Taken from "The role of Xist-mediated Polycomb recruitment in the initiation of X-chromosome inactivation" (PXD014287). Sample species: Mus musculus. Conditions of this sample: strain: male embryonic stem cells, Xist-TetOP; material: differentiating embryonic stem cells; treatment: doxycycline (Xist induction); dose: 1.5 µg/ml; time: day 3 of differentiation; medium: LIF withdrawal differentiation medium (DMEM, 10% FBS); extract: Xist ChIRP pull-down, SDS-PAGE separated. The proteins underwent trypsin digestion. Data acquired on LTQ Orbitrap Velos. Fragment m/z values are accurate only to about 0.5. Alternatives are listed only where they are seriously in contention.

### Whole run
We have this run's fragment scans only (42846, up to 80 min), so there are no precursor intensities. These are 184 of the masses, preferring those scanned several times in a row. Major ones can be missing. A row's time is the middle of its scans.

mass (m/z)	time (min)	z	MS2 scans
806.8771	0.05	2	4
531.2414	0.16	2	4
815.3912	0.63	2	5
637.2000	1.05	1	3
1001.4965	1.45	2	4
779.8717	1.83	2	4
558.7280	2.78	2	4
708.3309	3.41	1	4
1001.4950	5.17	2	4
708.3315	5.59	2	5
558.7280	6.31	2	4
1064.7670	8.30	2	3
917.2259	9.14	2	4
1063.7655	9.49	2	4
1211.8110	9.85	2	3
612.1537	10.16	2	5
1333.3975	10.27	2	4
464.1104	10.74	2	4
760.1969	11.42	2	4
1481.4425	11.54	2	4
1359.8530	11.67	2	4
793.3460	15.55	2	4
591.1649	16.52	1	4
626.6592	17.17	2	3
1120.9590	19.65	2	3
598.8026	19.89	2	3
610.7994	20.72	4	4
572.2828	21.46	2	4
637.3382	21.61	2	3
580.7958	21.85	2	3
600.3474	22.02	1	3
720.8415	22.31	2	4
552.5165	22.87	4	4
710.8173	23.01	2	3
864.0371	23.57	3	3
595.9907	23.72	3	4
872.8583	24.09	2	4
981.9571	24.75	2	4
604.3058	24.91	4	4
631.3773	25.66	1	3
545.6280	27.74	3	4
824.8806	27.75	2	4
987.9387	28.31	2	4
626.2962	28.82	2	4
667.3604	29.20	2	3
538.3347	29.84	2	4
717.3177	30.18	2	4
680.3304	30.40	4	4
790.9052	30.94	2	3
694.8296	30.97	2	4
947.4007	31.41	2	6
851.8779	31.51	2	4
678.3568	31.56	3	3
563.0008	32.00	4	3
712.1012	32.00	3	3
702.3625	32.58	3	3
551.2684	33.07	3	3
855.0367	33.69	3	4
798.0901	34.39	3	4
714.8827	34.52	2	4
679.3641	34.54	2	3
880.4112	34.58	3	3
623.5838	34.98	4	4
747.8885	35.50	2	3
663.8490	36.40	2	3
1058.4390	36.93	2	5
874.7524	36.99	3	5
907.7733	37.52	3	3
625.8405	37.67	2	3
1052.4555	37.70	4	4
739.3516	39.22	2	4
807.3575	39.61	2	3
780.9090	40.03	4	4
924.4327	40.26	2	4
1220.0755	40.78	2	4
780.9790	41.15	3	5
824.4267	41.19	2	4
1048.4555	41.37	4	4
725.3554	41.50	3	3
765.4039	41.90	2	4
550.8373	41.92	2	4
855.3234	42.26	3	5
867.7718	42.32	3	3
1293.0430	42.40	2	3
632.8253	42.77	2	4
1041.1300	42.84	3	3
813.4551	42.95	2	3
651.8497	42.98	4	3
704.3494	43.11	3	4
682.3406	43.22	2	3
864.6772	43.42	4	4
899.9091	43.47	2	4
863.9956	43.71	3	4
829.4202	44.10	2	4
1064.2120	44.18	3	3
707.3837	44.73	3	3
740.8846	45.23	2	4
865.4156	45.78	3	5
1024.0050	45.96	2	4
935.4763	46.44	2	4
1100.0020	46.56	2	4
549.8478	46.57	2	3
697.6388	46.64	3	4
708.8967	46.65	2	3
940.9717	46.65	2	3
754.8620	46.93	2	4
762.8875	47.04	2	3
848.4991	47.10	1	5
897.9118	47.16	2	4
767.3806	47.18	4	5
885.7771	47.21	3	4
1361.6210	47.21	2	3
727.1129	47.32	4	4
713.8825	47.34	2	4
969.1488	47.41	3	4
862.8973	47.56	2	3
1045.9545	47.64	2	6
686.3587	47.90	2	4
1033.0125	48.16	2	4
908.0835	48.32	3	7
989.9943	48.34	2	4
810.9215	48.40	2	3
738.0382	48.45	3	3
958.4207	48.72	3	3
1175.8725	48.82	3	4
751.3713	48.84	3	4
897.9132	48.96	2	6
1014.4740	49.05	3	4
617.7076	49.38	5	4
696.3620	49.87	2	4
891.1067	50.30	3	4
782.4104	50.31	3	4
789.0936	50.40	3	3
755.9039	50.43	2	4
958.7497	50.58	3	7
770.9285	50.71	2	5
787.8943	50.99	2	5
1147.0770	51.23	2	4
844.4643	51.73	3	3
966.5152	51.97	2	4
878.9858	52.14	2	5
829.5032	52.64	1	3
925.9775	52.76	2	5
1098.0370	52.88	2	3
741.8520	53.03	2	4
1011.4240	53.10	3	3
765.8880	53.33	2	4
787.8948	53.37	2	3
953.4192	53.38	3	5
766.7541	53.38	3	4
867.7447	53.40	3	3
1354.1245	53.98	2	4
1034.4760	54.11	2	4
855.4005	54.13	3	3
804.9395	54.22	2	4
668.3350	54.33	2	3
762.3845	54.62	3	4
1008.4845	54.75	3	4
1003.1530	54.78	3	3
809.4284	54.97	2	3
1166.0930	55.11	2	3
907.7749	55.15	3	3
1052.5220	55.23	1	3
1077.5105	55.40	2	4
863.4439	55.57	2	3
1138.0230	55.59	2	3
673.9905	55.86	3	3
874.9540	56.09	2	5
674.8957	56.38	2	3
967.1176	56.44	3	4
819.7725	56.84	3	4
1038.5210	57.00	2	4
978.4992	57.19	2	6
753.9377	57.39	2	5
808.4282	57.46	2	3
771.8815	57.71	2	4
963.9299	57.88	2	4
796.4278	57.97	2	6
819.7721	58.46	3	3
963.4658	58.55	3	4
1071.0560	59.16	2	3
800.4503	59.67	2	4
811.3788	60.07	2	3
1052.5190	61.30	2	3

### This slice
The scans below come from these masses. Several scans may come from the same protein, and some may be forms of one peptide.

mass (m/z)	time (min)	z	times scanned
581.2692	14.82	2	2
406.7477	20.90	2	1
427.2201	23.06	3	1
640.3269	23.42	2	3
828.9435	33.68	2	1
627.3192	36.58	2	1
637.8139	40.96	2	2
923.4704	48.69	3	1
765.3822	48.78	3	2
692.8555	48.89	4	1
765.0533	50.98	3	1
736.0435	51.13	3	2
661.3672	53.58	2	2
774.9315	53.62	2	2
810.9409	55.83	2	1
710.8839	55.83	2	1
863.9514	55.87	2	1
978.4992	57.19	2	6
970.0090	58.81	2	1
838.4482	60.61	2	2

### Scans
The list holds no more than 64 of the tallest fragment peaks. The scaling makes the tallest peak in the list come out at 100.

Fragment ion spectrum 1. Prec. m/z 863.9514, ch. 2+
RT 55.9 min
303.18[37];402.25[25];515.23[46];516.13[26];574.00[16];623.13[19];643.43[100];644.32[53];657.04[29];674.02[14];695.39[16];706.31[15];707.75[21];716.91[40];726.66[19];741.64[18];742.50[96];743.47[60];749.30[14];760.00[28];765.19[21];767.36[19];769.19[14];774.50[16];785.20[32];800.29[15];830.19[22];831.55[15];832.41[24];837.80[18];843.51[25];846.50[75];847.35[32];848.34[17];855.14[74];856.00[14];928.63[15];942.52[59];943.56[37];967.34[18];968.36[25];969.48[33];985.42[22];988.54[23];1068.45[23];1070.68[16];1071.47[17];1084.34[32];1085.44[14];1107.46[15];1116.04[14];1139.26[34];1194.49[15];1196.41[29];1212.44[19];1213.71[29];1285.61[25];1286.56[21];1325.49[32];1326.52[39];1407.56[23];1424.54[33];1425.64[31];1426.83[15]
Best candidate: FFM(+15.99)NTQSIVQLVQR 0.99
From: Acetyl-CoA carboxylase 1 (Acaca, Q5SWU9) (or a close relative)
Peak identities: {"303.18": "y(2)", "402.25": "y(3)", "515.23": "y(4)", "643.43": "y(5) or y(11)^2", "657.04": "b(5)", "716.91": "y(12)^2", "742.50": "y(6)", "743.47": "y(6)+i", "767.36": "b(6)-H2O", "785.20": "b(6)", "855.14": "parent-H2O^2", "942.52": "y(8)", "943.56": "y(8)+i", "967.34": "b(8)-H2O", "968.36": "b(8)-NH3", "985.42": "b(8)", "1070.68": "y(9)", "1084.34": "b(9)", "1085.44": "b(9)+i", "1194.49": "b(10)-H2O", "1212.44": "b(10)", "1285.61": "y(11)", "1286.56": "y(11)+i", "1325.49": "b(11)", "1407.56": "b(12)-NH3", "1424.54": "b(12)", "1425.64": "b(12)+i"}

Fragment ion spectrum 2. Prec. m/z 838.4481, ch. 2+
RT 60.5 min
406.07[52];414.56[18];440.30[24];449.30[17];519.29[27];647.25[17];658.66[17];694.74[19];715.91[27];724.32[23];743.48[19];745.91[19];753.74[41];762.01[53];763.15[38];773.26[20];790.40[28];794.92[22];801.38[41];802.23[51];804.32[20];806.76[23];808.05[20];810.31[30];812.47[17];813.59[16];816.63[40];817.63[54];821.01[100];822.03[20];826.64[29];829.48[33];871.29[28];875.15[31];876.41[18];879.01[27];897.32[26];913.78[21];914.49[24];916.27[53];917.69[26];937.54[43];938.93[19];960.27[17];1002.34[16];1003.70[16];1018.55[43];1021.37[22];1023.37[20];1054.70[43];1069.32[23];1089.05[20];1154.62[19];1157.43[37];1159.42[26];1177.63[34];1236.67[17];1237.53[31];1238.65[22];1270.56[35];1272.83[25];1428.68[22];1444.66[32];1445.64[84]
Best candidate: NLLVTM(+15.99)LIDQLC(+71.04)GR 0.99
From: Acetyl-CoA carboxylase 1 (Acaca, Q5SWU9)
Peak identities: {"406.07": "y(3)", "440.30": "b(4)", "519.29": "y(4)", "647.25": "y(5)", "762.01": "y(6)", "801.38": "b(7)", "829.48": "parent-H2O^2", "875.15": "y(7)", "897.32": "b(8)-NH3", "914.49": "b(8)", "1157.43": "b(10)", "1236.67": "y(10)", "1270.56": "b(11)", "1444.66": "b(12)"}

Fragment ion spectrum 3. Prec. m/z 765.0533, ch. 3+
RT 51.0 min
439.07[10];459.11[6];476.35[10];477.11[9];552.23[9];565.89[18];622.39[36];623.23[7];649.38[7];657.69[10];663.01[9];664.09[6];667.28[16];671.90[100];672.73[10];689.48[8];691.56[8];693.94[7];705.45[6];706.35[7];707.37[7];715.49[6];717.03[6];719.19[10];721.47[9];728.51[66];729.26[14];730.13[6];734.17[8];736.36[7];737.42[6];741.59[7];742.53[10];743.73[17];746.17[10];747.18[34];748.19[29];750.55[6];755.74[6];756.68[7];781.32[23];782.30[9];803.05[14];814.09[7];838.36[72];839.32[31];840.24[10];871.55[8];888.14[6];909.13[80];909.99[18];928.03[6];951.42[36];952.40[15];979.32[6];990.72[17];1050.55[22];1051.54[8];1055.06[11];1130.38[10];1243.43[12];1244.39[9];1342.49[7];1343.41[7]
Best candidate: SPEYPDGRDIIVIGNDITYR 0.99
From: Acetyl-CoA carboxylase 1 (Acaca, Q5SWU9)
Peak identities: {"439.07": "y(3)", "459.11": "b(4)-H2O", "476.35": "y(8)^2", "552.23": "y(4)", "565.89": "b(10)^2", "622.39": "b(11)^2", "663.01": "b(12)-H2O^2", "667.28": "y(5)", "671.90": "b(12)^2", "728.51": "b(13)^2", "746.17": "b(7)", "781.32": "y(6)", "782.30": "y(6)+i", "803.05": "y(14)^2", "814.09": "b(15)^2", "838.36": "y(7)", "839.32": "y(7)+i", "871.55": "b(16)^2", "909.13": "y(16)^2", "928.03": "b(17)^2", "951.42": "y(8)", "952.40": "y(8)+i", "990.72": "y(17)^2", "1050.55": "y(9)", "1051.54": "y(9)+i", "1055.06": "y(18)^2", "1130.38": "b(10)", "1243.43": "b(11)", "1244.39": "b(11)+i", "1342.49": "b(12)", "1343.41": "b(12)+i"}

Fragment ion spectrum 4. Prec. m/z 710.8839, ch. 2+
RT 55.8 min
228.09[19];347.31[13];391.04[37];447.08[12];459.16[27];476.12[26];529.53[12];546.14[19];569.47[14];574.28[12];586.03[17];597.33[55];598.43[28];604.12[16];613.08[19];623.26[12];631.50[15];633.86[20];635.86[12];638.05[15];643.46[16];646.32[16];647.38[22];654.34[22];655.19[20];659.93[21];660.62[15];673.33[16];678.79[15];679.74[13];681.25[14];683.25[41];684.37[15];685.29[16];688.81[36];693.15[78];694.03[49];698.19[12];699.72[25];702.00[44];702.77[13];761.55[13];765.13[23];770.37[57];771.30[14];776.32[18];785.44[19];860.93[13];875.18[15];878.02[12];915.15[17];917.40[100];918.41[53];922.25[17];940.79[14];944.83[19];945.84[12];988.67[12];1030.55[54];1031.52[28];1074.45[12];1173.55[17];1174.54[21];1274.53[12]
Best candidate: LNYIFSHAQVTK 0.99
From: Acetyl-CoA carboxylase 1 (Acaca, Q5SWU9)
Peak identities: {"228.09": "b(2)", "347.31": "y(3)", "391.04": "b(3)", "459.16": "y(8)^2", "476.12": "a(4)", "546.14": "y(5)", "597.33": "y(10)^2", "623.26": "a(5)", "654.34": "y(11)^2", "683.25": "y(6)", "684.37": "y(6)+i", "702.00": "parent-H2O^2", "770.37": "y(7)", "771.30": "y(7)+i", "875.18": "b(7)", "917.40": "y(8)", "918.41": "y(8)+i", "1030.55": "y(9)", "1031.52": "y(9)+i", "1074.45": "b(9)", "1173.55": "b(10)", "1274.53": "b(11)"}

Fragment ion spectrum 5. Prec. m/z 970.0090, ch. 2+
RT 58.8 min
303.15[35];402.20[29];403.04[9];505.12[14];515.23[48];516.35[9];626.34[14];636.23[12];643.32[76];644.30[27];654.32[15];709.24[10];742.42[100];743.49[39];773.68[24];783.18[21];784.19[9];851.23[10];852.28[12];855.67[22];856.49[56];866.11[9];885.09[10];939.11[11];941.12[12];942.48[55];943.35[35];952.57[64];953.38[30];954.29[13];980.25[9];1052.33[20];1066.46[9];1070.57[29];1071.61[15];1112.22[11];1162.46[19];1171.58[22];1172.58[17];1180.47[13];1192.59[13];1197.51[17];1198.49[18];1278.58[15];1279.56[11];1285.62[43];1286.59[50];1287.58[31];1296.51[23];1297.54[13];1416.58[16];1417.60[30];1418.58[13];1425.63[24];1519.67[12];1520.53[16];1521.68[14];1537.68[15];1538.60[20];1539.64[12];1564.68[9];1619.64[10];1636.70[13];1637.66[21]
Relative to scan 1, this peptide measures about 212.12 Da heavier. Recurring here: scan 1's y(2), y(3), y(4), y(6), y(8), y(9) and y(11). Shifted by that mass: that scan's b(8) to 1197.51 (b(10) here), b(9) to 1296.51 (b(11) here), b(11) to 1537.68 (b(13) here), b(12) to 1636.70 (b(14) here).
Best candidate: EVFFMNTQSIVQLVQR 0.99
From: Acetyl-CoA carboxylase 1 (Acaca, Q5SWU9) (or a close relative)
Peak identities: {"303.15": "y(2)", "402.20": "y(3)", "403.04": "y(3)+i", "505.12": "b(4)-H2O", "515.23": "y(4)", "516.35": "y(4)+i", "626.34": "y(5)-NH3 or a(5)", "636.23": "b(5)-H2O", "643.32": "y(5)", "644.30": "y(5)+i", "654.32": "b(5)", "742.42": "y(6)", "743.49": "y(6)+i", "851.23": "b(7)-H2O", "852.28": "b(7)-NH3", "942.48": "y(8)", "943.35": "y(8)+i", "1066.46": "b(9)-H2O", "1070.57": "y(9)", "1071.61": "y(9)+i", "1171.58": "y(10)", "1172.58": "y(10)+i", "1180.47": "b(10)-NH3", "1197.51": "b(10)", "1278.58": "b(11)-H2O", "1285.62": "y(11)", "1296.51": "b(11)", "1297.54": "b(11)+i", "1416.58": "y(12)", "1519.67": "b(13)-H2O", "1537.68": "b(13)", "1636.70": "b(14)"}

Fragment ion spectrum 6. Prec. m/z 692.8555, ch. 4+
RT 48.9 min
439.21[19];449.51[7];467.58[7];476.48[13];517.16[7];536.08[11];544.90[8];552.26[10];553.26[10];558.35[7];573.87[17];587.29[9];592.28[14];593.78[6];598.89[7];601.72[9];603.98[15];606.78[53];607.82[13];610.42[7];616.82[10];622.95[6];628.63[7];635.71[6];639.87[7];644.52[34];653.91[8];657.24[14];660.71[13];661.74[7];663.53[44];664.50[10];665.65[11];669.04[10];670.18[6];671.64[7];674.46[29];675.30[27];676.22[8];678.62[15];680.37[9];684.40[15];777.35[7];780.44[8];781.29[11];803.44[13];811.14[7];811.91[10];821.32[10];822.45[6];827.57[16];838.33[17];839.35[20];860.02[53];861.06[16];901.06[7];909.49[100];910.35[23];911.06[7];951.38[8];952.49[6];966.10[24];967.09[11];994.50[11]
Compared with scan 3, the neutral mass is about 475.25 Da heavier. The peaks in common include that scan's y(3), y(4), y(6) and y(7). Shifted by that mass, divided by the ion's charge: scan 3's b(11)^2 to 860.02 (b(15)^2 here), b(13)^2 to 966.10 (b(17)^2 here).
Best candidate: M(+15.99)SLKSPEYPDGRDIIVIGNDITYR 0.90
From: Acetyl-CoA carboxylase 1 (Acaca, Q5SWU9)
Peak identities: {"439.21": "y(3)", "476.48": "b(4) or y(8)^2", "552.26": "y(4)", "606.78": "y(16)^3 or b(16)^3", "644.52": "b(17)^3", "663.53": "b(18)^3", "781.29": "y(6)", "803.44": "b(14)^2 or y(14)^2", "838.33": "y(7)", "860.02": "b(15)^2", "966.10": "b(17)^2", "994.50": "b(18)^2"}

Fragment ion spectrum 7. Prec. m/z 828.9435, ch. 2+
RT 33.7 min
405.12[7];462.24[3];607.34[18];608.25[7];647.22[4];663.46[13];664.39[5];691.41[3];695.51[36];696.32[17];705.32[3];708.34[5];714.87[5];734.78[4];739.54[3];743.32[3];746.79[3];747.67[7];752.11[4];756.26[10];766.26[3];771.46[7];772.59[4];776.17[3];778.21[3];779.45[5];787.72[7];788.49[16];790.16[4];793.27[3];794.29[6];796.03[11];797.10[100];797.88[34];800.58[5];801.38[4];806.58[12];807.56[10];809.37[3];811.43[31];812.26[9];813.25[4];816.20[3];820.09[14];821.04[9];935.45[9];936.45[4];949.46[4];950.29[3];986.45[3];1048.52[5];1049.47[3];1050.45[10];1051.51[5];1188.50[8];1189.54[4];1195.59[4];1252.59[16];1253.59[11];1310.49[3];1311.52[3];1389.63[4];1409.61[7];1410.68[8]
Best candidate: GPLHGM(+15.99)LINTPYVTK 0.99
From: Acetyl-CoA carboxylase 1 (Acaca, Q5SWU9)
Peak identities: {"405.12": "b(4)", "462.24": "b(5)", "607.34": "y(5)", "608.25": "y(5)+i", "691.41": "y(6)-NH3", "695.51": "y(12)^2", "708.34": "y(6)", "820.09": "parent-H2O^2", "935.45": "y(8)", "936.45": "y(8)+i", "949.46": "b(9)", "950.29": "b(9)+i", "1048.52": "y(9)", "1049.47": "y(9)+i", "1050.45": "b(10)", "1051.51": "b(10)+i", "1195.59": "y(10)", "1252.59": "y(11)", "1253.59": "y(11)+i", "1310.49": "b(12)", "1311.52": "b(12)+i", "1389.63": "y(12)", "1409.61": "b(13)", "1410.68": "b(13)+i"}

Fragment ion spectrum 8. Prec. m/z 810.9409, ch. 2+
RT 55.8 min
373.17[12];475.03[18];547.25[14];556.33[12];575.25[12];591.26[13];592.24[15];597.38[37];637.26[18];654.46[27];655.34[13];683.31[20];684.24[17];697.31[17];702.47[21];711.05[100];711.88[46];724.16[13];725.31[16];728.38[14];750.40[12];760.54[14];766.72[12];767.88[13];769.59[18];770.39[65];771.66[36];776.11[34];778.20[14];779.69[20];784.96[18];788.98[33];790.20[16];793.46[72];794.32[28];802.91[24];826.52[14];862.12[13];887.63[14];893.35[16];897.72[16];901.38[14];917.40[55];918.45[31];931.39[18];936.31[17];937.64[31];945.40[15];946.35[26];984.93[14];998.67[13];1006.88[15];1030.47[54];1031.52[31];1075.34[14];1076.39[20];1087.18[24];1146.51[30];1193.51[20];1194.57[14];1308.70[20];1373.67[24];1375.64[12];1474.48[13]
Relative to scan 4, this peptide measures about 200.11 Da heavier. Recurring here: scan 4's y(6), y(7), y(8), y(9), y(10)^2 and y(11)^2. Moved by the same mass: scan 4's b(3) to 591.26 (b(5) here), b(7) to 1075.34 (b(9) here), b(10) to 1373.67 (b(12) here).
Best candidate: TVLNYIFSHAQVTK 0.99
From: Acetyl-CoA carboxylase 1 (Acaca, Q5SWU9)
Peak identities: {"591.26": "b(5)", "597.38": "y(10)^2", "654.46": "y(11)^2", "683.31": "y(6)", "711.05": "y(12)^2", "760.54": "y(13)^2", "770.39": "y(7)", "917.40": "y(8)", "918.45": "y(8)+i", "1030.47": "y(9)", "1031.52": "y(9)+i", "1075.34": "b(9)", "1146.51": "b(10)", "1193.51": "y(10)", "1194.57": "y(10)+i", "1373.67": "b(12)"}

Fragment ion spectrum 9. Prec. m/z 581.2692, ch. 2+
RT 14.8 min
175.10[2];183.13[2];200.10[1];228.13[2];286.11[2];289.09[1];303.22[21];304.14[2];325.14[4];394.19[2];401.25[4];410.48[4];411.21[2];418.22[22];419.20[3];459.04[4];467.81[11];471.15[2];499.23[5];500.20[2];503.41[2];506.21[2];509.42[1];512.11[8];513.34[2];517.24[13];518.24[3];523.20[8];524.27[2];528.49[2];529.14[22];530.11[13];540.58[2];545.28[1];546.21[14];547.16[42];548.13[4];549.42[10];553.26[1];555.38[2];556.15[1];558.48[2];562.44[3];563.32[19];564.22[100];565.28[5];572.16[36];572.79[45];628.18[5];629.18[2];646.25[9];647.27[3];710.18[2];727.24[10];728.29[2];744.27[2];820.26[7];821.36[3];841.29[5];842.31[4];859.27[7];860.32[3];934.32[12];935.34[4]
Best candidate: QVNC(+71.04)EVDQR 0.99
From: Acetyl-CoA carboxylase 1 (Acaca, Q5SWU9)
Peak identities: {"175.10": "y(1)", "228.13": "b(2)", "303.22": "y(2)", "325.14": "b(3)-NH3", "418.22": "y(3)", "419.20": "y(3)+i", "467.81": "y(7)^2", "517.24": "y(4)", "518.24": "y(4)+i", "572.16": "parent-H2O^2", "646.25": "y(5)", "647.27": "y(5)+i", "727.24": "b(6)-NH3", "728.29": "b(6)-NH3+i", "744.27": "b(6)", "820.26": "y(6)", "821.36": "y(6)+i", "841.29": "b(7)-H2O", "859.27": "b(7)", "860.32": "b(7)+i", "934.32": "y(7)", "935.34": "y(7)+i"}

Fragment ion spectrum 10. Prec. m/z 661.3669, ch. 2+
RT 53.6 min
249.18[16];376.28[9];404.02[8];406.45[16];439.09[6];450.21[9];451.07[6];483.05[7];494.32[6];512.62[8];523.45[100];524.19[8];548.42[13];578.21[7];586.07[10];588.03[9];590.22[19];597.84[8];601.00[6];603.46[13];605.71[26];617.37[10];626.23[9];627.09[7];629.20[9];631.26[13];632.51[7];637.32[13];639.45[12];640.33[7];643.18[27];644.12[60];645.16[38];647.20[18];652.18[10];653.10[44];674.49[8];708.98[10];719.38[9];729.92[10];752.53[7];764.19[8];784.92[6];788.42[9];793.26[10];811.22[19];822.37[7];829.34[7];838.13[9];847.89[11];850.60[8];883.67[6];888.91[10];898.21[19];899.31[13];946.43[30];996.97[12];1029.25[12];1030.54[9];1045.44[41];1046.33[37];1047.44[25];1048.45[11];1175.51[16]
Best candidate: YIFSHAQVTKK 0.99
From: Acetyl-CoA carboxylase 1 (Acaca, Q5SWU9)
Peak identities: {"249.18": "a(2)", "376.28": "y(3)", "483.05": "a(4)", "523.45": "y(9)^2", "524.19": "b(9)^2", "603.46": "y(5)", "652.18": "parent-H2O^2", "653.10": "parent-NH3^2", "674.49": "y(6)", "719.38": "b(6)", "811.22": "y(7)", "829.34": "b(7)-H2O", "898.21": "y(8)", "899.31": "y(8)+i", "946.43": "b(8)", "1030.54": "b(9)-NH3", "1045.44": "y(9)", "1175.51": "b(10)"}

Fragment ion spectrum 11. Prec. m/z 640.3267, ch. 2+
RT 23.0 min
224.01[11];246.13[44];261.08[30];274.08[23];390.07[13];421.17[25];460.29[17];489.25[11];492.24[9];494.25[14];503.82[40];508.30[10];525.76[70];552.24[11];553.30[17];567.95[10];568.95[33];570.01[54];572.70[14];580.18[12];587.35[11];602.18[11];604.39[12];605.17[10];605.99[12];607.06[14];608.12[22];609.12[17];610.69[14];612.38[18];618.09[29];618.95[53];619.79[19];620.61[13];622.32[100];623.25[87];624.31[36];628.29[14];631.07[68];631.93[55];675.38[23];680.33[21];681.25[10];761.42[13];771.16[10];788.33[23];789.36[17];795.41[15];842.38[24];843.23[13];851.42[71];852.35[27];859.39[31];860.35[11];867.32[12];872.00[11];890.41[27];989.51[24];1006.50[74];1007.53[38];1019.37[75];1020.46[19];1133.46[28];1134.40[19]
Best candidate: C(+71.04)VFALREENK 0.99
From: Acetyl-CoA carboxylase 1 (Acaca, Q5SWU9)
Peak identities: {"246.13": "a(2)", "261.08": "y(2)", "274.08": "b(2)", "390.07": "y(3)", "421.17": "b(3)", "492.24": "b(4)", "503.82": "y(8)^2", "553.30": "y(9)^2", "631.07": "parent-H2O^2", "675.38": "y(5)", "761.42": "b(6)", "788.33": "y(6)", "842.38": "y(7)-NH3", "843.23": "y(7)-NH3+i", "859.39": "y(7)", "860.35": "y(7)+i", "890.41": "b(7)", "1006.50": "y(8)", "1007.53": "y(8)+i", "1019.37": "b(8)", "1020.46": "b(8)+i", "1133.46": "b(9)", "1134.40": "b(9)+i"}

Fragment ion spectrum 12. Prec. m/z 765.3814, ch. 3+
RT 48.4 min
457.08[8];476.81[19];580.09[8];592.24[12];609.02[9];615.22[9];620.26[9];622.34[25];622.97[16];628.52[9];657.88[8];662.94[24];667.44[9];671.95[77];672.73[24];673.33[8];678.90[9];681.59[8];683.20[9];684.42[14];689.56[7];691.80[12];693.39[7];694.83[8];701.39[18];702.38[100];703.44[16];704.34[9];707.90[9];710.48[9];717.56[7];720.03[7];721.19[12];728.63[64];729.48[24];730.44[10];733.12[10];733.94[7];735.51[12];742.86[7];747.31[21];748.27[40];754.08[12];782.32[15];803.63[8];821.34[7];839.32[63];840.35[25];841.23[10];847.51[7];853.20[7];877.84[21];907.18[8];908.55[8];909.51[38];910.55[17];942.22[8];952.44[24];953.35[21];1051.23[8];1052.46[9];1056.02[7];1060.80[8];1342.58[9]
Compared with scan 3, this peptide measures about 0.98 Da heavier. Recurring here: that scan's b(11)^2, b(12), b(12)^2, b(13)^2, y(5) and y(16)^2.
Best candidate: SPEYPDGRDIIVIGN(+0.98)DITYR 0.90
From: Acetyl-CoA carboxylase 1 (Acaca, Q5SWU9)
Peak identities: {"622.34": "b(11)^2", "662.94": "b(12)-H2O^2", "667.44": "y(5)", "671.95": "b(12)^2", "728.63": "b(13)^2", "748.27": "b(14)-H2O^2 or b(14)-NH3^2", "782.32": "y(6)", "803.63": "y(14)^2", "821.34": "y(7)-H2O", "839.32": "y(7)", "840.35": "y(7)+i", "909.51": "y(16)^2", "952.44": "y(8)", "1056.02": "y(18)^2", "1060.80": "b(19)^2", "1342.58": "b(12)"}

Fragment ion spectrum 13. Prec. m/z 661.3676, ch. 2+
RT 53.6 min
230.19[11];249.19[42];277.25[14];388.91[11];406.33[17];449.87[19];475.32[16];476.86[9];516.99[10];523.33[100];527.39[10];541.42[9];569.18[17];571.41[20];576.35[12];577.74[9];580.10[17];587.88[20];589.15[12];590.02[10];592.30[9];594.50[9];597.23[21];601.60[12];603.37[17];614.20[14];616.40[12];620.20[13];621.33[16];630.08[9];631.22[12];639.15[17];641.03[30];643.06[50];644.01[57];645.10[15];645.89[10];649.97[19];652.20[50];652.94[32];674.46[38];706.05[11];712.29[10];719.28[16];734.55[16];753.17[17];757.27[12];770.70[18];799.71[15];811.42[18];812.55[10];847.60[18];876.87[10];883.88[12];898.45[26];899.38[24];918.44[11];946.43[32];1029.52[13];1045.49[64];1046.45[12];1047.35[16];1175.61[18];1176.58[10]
The same precursor as scan 10 and at about the same time. Recurring here: scan 10's b(8), b(10), y(5), y(6), y(7), y(8), y(9) and y(9)^2.
Best candidate: YIFSHAQVTKK 0.99
From: Acetyl-CoA carboxylase 1 (Acaca, Q5SWU9)
Peak identities: {"249.19": "a(2)", "277.25": "b(2)", "406.33": "y(7)^2 or b(3)-H2O", "449.87": "y(8)^2", "475.32": "y(4)", "523.33": "y(9)^2", "603.37": "y(5)", "652.20": "parent-H2O^2", "674.46": "y(6)", "719.28": "b(6)", "811.42": "y(7)", "812.55": "y(7)+i", "898.45": "y(8)", "918.44": "a(8)", "946.43": "b(8)", "1029.52": "b(9)-H2O", "1045.49": "y(9)", "1046.45": "y(9)+i", "1175.61": "b(10)", "1176.58": "b(10)+i"}

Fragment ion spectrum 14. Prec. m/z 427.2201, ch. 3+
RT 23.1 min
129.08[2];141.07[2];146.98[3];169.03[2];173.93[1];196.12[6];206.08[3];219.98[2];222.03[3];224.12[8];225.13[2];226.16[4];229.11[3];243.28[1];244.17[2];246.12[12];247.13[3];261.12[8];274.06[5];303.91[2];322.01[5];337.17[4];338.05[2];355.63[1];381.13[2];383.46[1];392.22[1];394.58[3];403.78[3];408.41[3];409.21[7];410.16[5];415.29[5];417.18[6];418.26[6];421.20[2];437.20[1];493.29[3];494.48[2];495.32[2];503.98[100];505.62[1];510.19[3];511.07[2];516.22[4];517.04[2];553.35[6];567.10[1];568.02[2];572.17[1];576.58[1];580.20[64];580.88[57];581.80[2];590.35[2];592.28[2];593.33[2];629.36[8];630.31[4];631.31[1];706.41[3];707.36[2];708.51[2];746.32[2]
Same neutral mass as scan 11, at another charge and at about the same time. Recurring here: that scan's b(2), y(2), y(8)^2 and y(9)^2.
Best candidate: C(+71.04)VFALREENK 0.99
From: Acetyl-CoA carboxylase 1 (Acaca, Q5SWU9)
Peak identities: {"246.12": "a(2)", "261.12": "y(2)", "274.06": "b(2)", "503.98": "y(8)^2", "553.35": "y(9)^2"}

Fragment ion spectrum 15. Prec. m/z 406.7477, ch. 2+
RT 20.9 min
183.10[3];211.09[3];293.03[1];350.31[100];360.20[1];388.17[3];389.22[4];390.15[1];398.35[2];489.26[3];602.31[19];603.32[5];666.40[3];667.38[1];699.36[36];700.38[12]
Best candidate: IPLNVEK 0.80
From: Acetyl-CoA carboxylase 1 (Acaca, Q5SWU9), if the peptide is right
Peak identities: {"183.10": "a(2)", "211.09": "b(2)", "350.31": "y(6)^2", "489.26": "y(4)", "602.31": "y(5)", "603.32": "y(5)+i", "666.40": "b(6)", "667.38": "b(6)+i", "699.36": "y(6)", "700.38": "y(6)+i"}

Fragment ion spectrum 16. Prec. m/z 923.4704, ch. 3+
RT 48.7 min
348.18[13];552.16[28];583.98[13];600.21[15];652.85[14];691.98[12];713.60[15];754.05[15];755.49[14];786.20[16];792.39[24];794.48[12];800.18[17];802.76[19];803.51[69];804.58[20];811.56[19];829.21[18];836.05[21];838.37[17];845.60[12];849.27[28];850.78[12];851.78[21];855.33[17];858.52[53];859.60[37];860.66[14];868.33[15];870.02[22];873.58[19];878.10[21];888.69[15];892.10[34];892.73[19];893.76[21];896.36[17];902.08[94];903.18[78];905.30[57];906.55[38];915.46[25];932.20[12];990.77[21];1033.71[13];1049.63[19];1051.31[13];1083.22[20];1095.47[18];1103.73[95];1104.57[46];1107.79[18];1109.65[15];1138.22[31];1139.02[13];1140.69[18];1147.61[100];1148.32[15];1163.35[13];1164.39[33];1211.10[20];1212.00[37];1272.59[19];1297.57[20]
Compared with scan 3, this peptide measures about 475.25 Da heavier. The peaks in common include that scan's y(4), y(7) and y(17)^2.
Best candidate: M(+15.99)SLKSPEYPDGRDIIVIGNDITYR 0.90
From: Acetyl-CoA carboxylase 1 (Acaca, Q5SWU9)
Peak identities: {"348.18": "b(3)", "552.16": "y(4)", "838.37": "y(7)", "845.60": "y(22)^3", "990.77": "y(17)^2", "1049.63": "b(9)", "1103.73": "y(19)^2", "1164.39": "b(10)", "1211.10": "y(21)^2", "1297.57": "b(23)^2"}

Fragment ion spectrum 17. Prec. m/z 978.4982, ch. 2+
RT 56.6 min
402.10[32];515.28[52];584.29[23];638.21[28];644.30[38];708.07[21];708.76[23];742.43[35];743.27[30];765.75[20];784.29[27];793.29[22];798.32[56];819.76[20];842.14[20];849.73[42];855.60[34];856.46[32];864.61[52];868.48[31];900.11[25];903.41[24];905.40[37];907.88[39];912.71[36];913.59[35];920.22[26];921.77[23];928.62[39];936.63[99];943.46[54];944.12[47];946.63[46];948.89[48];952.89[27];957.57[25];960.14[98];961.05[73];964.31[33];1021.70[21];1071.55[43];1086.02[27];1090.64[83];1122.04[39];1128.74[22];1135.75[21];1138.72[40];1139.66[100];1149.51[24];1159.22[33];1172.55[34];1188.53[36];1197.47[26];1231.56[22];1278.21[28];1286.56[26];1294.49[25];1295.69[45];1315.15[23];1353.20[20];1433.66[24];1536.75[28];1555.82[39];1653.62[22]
Against scan 5, this peptide measures about 16.98 Da heavier. Recurring here: scan 5's y(3) and y(4). Moved by the same mass: that scan's b(14) to 1653.62, y(12) to 1433.66.
Best candidate: EVFFM(+15.99)NTQSIVQ(+0.98)LVQR 0.95
From: Acetyl-CoA carboxylase 1 (Acaca, Q5SWU9) (or a close relative)
Peak identities: {"402.10": "y(3)", "515.28": "y(4)", "644.30": "y(5)", "784.29": "b(6)", "864.61": "y(14)^2", "943.46": "y(8)", "1071.55": "y(9)", "1172.55": "y(10)", "1286.56": "y(11)", "1294.49": "b(11)-H2O", "1433.66": "y(12)", "1536.75": "b(13)-H2O", "1653.62": "b(14)"}

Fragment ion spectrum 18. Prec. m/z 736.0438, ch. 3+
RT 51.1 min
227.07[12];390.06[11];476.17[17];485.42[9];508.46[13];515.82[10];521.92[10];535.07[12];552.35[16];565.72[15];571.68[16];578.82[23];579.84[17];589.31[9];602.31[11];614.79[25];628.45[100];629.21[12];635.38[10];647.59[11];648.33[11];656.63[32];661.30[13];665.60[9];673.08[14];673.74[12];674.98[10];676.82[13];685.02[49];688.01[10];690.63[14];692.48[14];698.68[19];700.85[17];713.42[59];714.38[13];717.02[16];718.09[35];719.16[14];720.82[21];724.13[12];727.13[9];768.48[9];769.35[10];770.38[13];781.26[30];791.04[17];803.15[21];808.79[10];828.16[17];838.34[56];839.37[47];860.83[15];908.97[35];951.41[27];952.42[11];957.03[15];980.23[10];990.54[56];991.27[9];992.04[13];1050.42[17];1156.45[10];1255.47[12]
Relative to scan 3, this peptide measures about 87.03 Da lighter. Recurring here: that scan's y(4), y(6), y(7), y(8), y(9), y(14)^2, y(16)^2 and y(17)^2. Shifted by that mass, divided by the ion's charge: scan 3's b(11) to 1156.45 (b(10) here), b(11)^2 to 578.82 (b(10)^2 here), b(12) to 1255.47 (b(11) here), b(12)^2 to 628.45 (b(11)^2 here), b(13)^2 to 685.02 (b(12)^2 here).
Best candidate: PEYPDGRDIIVIGNDITYR 0.99
From: Acetyl-CoA carboxylase 1 (Acaca, Q5SWU9)
Peak identities: {"227.07": "b(2)", "390.06": "b(3)", "552.35": "y(4)", "578.82": "b(10)^2", "602.31": "b(5)", "628.45": "b(11)^2", "685.02": "b(12)^2", "713.42": "b(13)^2", "770.38": "b(14)^2", "781.26": "y(6)", "803.15": "y(14)^2", "828.16": "b(15)^2", "838.34": "y(7)", "860.83": "y(15)^2", "908.97": "y(16)^2", "951.41": "y(8)", "952.42": "y(8)+i", "990.54": "y(17)^2", "1050.42": "y(9)", "1156.45": "b(10)", "1255.47": "b(11)"}

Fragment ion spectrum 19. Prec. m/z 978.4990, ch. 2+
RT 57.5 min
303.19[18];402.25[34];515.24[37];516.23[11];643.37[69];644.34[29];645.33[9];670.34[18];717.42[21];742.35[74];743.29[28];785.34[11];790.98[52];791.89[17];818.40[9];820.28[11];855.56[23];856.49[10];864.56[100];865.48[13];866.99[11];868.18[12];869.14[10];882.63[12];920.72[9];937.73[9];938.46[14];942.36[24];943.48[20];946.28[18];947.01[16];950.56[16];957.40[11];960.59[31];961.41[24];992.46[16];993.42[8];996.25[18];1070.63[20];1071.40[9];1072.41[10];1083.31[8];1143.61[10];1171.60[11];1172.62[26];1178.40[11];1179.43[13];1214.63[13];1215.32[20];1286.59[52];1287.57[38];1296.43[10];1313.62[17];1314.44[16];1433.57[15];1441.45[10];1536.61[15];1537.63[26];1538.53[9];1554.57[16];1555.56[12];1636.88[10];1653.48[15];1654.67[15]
The same precursor as scan 17. A modification may sit on another residue here, which would move the fragments between the two sites. Recurring here: scan 17's y(3), y(4), y(11) and y(14)^2.
Best candidate: EVFFM(+15.99)N(+0.98)TQSIVQLVQR 0.95
From: Acetyl-CoA carboxylase 1 (Acaca, Q5SWU9) (or a close relative)
Peak identities: {"303.19": "y(2)", "402.25": "y(3)", "515.24": "y(4)", "516.23": "y(4)+i", "643.37": "y(5)", "644.34": "y(5)+i", "670.34": "b(5)", "717.42": "y(12)^2", "742.35": "y(6)", "743.29": "y(6)+i", "785.34": "b(6)", "790.98": "y(13)^2", "855.56": "y(7)", "856.49": "y(7)+i", "864.56": "y(14)^2", "1070.63": "y(9)", "1171.60": "y(10)", "1214.63": "b(10)", "1286.59": "y(11)", "1287.57": "y(11)+i", "1313.62": "b(11)", "1314.44": "b(11)+i", "1537.63": "b(13)-NH3", "1538.53": "b(13)-NH3+i", "1636.88": "b(14)-NH3"}

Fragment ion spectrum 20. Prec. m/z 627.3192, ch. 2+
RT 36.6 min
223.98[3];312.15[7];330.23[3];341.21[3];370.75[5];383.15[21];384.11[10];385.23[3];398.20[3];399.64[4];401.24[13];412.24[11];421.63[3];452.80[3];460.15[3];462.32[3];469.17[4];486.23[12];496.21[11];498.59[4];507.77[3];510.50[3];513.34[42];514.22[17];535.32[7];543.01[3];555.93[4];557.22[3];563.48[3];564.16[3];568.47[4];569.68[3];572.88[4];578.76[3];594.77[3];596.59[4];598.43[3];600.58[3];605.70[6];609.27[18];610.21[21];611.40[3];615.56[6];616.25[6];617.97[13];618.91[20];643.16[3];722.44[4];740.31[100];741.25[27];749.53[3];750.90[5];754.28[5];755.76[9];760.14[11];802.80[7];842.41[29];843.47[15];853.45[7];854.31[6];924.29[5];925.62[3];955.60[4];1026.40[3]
Best candidate: DLTAIPC(+71.04)ANHK 0.99
From: Acetyl-CoA carboxylase 1 (Acaca, Q5SWU9)
Peak identities: {"312.15": "b(3)-H2O", "330.23": "b(3)", "383.15": "b(4)-H2O", "398.20": "y(3)", "401.24": "b(4)", "469.17": "y(4)", "486.23": "a(5)", "496.21": "b(5)-H2O", "513.34": "y(9)^2", "643.16": "y(5)", "740.31": "y(6)", "741.25": "y(6)+i", "853.45": "y(7)"}

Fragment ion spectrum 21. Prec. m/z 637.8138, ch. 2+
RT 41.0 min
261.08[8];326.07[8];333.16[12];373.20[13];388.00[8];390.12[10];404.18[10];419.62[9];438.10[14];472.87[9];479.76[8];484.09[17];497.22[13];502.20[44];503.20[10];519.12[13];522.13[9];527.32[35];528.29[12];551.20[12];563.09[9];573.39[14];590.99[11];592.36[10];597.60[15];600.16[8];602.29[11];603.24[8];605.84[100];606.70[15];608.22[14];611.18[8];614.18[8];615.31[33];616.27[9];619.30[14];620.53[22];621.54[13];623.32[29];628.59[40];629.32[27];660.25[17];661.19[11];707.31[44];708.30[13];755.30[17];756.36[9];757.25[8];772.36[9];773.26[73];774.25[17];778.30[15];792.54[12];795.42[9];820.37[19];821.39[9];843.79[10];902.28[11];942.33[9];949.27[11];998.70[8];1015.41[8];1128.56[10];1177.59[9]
Best candidate: PGGNEIGM(+15.99)VAWK 0.99
From: Acetyl-CoA carboxylase 1 (Acaca, Q5SWU9)
Peak identities: {"326.07": "b(4)", "333.16": "y(2)", "404.18": "y(3)", "438.10": "b(5)-NH3", "551.20": "b(6)-NH3", "608.22": "b(7)-NH3", "628.59": "parent-H2O^2", "707.31": "y(6)", "708.30": "y(6)+i", "755.30": "b(8)-NH3", "756.36": "b(8)-NH3+i", "772.36": "b(8)", "820.37": "y(7)", "821.39": "y(7)+i", "942.33": "b(10)", "1128.56": "b(11)", "1177.59": "y(11)"}

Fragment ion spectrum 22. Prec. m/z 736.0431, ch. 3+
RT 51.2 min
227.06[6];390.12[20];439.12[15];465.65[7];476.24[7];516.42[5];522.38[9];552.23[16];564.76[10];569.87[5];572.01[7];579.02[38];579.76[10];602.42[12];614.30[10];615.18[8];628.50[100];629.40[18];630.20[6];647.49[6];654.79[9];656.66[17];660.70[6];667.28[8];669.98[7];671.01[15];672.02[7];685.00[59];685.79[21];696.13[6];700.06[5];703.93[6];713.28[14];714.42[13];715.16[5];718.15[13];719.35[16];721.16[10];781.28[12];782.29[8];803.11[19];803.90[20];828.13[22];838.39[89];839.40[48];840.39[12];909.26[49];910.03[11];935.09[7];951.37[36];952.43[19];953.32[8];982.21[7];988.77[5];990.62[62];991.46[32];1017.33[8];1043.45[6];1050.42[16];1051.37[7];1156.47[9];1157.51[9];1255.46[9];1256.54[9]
Same precursor as scan 18 and at about the same time. Recurring here: scan 18's y(4), y(6), y(7), y(8), y(9), y(14)^2, y(16)^2 and y(17)^2.
Best candidate: PEYPDGRDIIVIGNDITYR 0.99
From: Acetyl-CoA carboxylase 1 (Acaca, Q5SWU9)
Peak identities: {"227.06": "b(2)", "390.12": "b(3)", "439.12": "y(3)", "465.65": "b(8)^2", "476.24": "y(8)^2", "522.38": "b(9)^2", "552.23": "y(4)", "569.87": "b(10)-H2O^2", "579.02": "b(10)^2", "628.50": "b(11)^2", "660.70": "y(17)^3", "667.28": "y(5)", "685.00": "b(12)^2", "713.28": "b(13)^2", "781.28": "y(6)", "803.11": "y(14)^2", "828.13": "b(15)^2", "838.39": "y(7)", "839.40": "y(7)+i", "909.26": "y(16)^2", "935.09": "b(17)^2", "951.37": "y(8)", "952.43": "y(8)+i", "990.62": "y(17)^2", "1043.45": "b(9)", "1050.42": "y(9)", "1051.37": "y(9)+i", "1156.47": "b(10)", "1255.46": "b(11)"}

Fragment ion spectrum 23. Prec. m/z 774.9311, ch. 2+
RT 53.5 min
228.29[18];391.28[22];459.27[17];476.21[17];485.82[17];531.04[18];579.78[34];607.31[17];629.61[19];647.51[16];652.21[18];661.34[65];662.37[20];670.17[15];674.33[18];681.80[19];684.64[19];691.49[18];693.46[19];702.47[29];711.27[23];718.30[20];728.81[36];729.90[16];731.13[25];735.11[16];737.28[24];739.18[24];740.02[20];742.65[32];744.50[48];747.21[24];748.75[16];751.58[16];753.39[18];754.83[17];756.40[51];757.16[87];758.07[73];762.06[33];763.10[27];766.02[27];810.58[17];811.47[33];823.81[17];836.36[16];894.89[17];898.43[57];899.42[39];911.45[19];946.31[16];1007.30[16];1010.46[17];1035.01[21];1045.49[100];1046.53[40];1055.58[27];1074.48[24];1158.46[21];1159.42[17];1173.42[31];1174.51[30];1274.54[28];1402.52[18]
Relative to scan 4, this peptide measures about 128.09 Da heavier. Shared peaks include that scan's b(9), b(10) and b(11). Moved by the same mass: that scan's y(5) to 674.33 (y(6) here), y(6) to 811.47 (y(7) here), y(7) to 898.43 (y(8) here), y(8) to 1045.49 (y(9) here), y(9) to 1158.46 (y(10) here).
Best candidate: LNYIFSHAQVTKK 0.99
From: Acetyl-CoA carboxylase 1 (Acaca, Q5SWU9)
Peak identities: {"476.21": "a(4)", "579.78": "y(10)^2", "661.34": "y(11)^2", "674.33": "y(6)", "718.30": "y(12)^2", "766.02": "parent-H2O^2", "811.47": "y(7)", "898.43": "y(8)", "899.42": "y(8)+i", "946.31": "b(8)", "1045.49": "y(9)", "1046.53": "y(9)+i", "1074.48": "b(9)", "1158.46": "y(10)", "1159.42": "y(10)+i", "1173.42": "b(10)", "1274.54": "b(11)"}

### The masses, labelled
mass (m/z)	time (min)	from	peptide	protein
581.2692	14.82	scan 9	QVNC(+71.04)EVDQR	Acaca
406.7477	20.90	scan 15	IPLNVEK (uncertain)	Acaca, if the peptide is right
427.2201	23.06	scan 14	C(+71.04)VFALREENK	Acaca
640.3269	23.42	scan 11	C(+71.04)VFALREENK	Acaca
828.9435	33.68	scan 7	GPLHGM(+15.99)LINTPYVTK	Acaca
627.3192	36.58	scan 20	DLTAIPC(+71.04)ANHK	Acaca
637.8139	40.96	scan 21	PGGNEIGM(+15.99)VAWK	Acaca
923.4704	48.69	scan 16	M(+15.99)SLKSPEYPDGRDIIVIGNDITYR	Acaca
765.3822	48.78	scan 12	SPEYPDGRDIIVIGN(+0.98)DITYR	Acaca
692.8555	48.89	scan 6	M(+15.99)SLKSPEYPDGRDIIVIGNDITYR	Acaca
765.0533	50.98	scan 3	SPEYPDGRDIIVIGNDITYR	Acaca
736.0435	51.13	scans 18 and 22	PEYPDGRDIIVIGNDITYR	Acaca
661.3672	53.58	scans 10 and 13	YIFSHAQVTKK	Acaca
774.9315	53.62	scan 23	LNYIFSHAQVTKK	Acaca
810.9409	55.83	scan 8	TVLNYIFSHAQVTK	Acaca
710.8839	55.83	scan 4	LNYIFSHAQVTK	Acaca
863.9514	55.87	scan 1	FFM(+15.99)NTQSIVQLVQR	Acaca (or a close relative)
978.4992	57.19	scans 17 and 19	EVFFM(+15.99)NTQSIVQ(+0.98)LVQR	Acaca (or a close relative)
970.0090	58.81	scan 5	EVFFMNTQSIVQLVQR	Acaca (or a close relative)
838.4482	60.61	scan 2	NLLVTM(+15.99)LIDQLC(+71.04)GR	Acaca

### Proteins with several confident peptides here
- Scans 1, 2, 3, 4, 5, 6, 7, 8, 9, 10, 11, 12, 13, 14, 16, 17, 18, 19, 20, 21, 22 and 23: 15 peptides of Acetyl-CoA carboxylase 1 (Acaca, Q5SWU9). These scans cover residues 958-973, 1008-1017, 1022-1050, 1338-1346, 1389-1399, 1565-1579 and 1651-1686 of its 2345 residues. 2 of the peptides could also come from a close relative. Scan 15 may belong here too.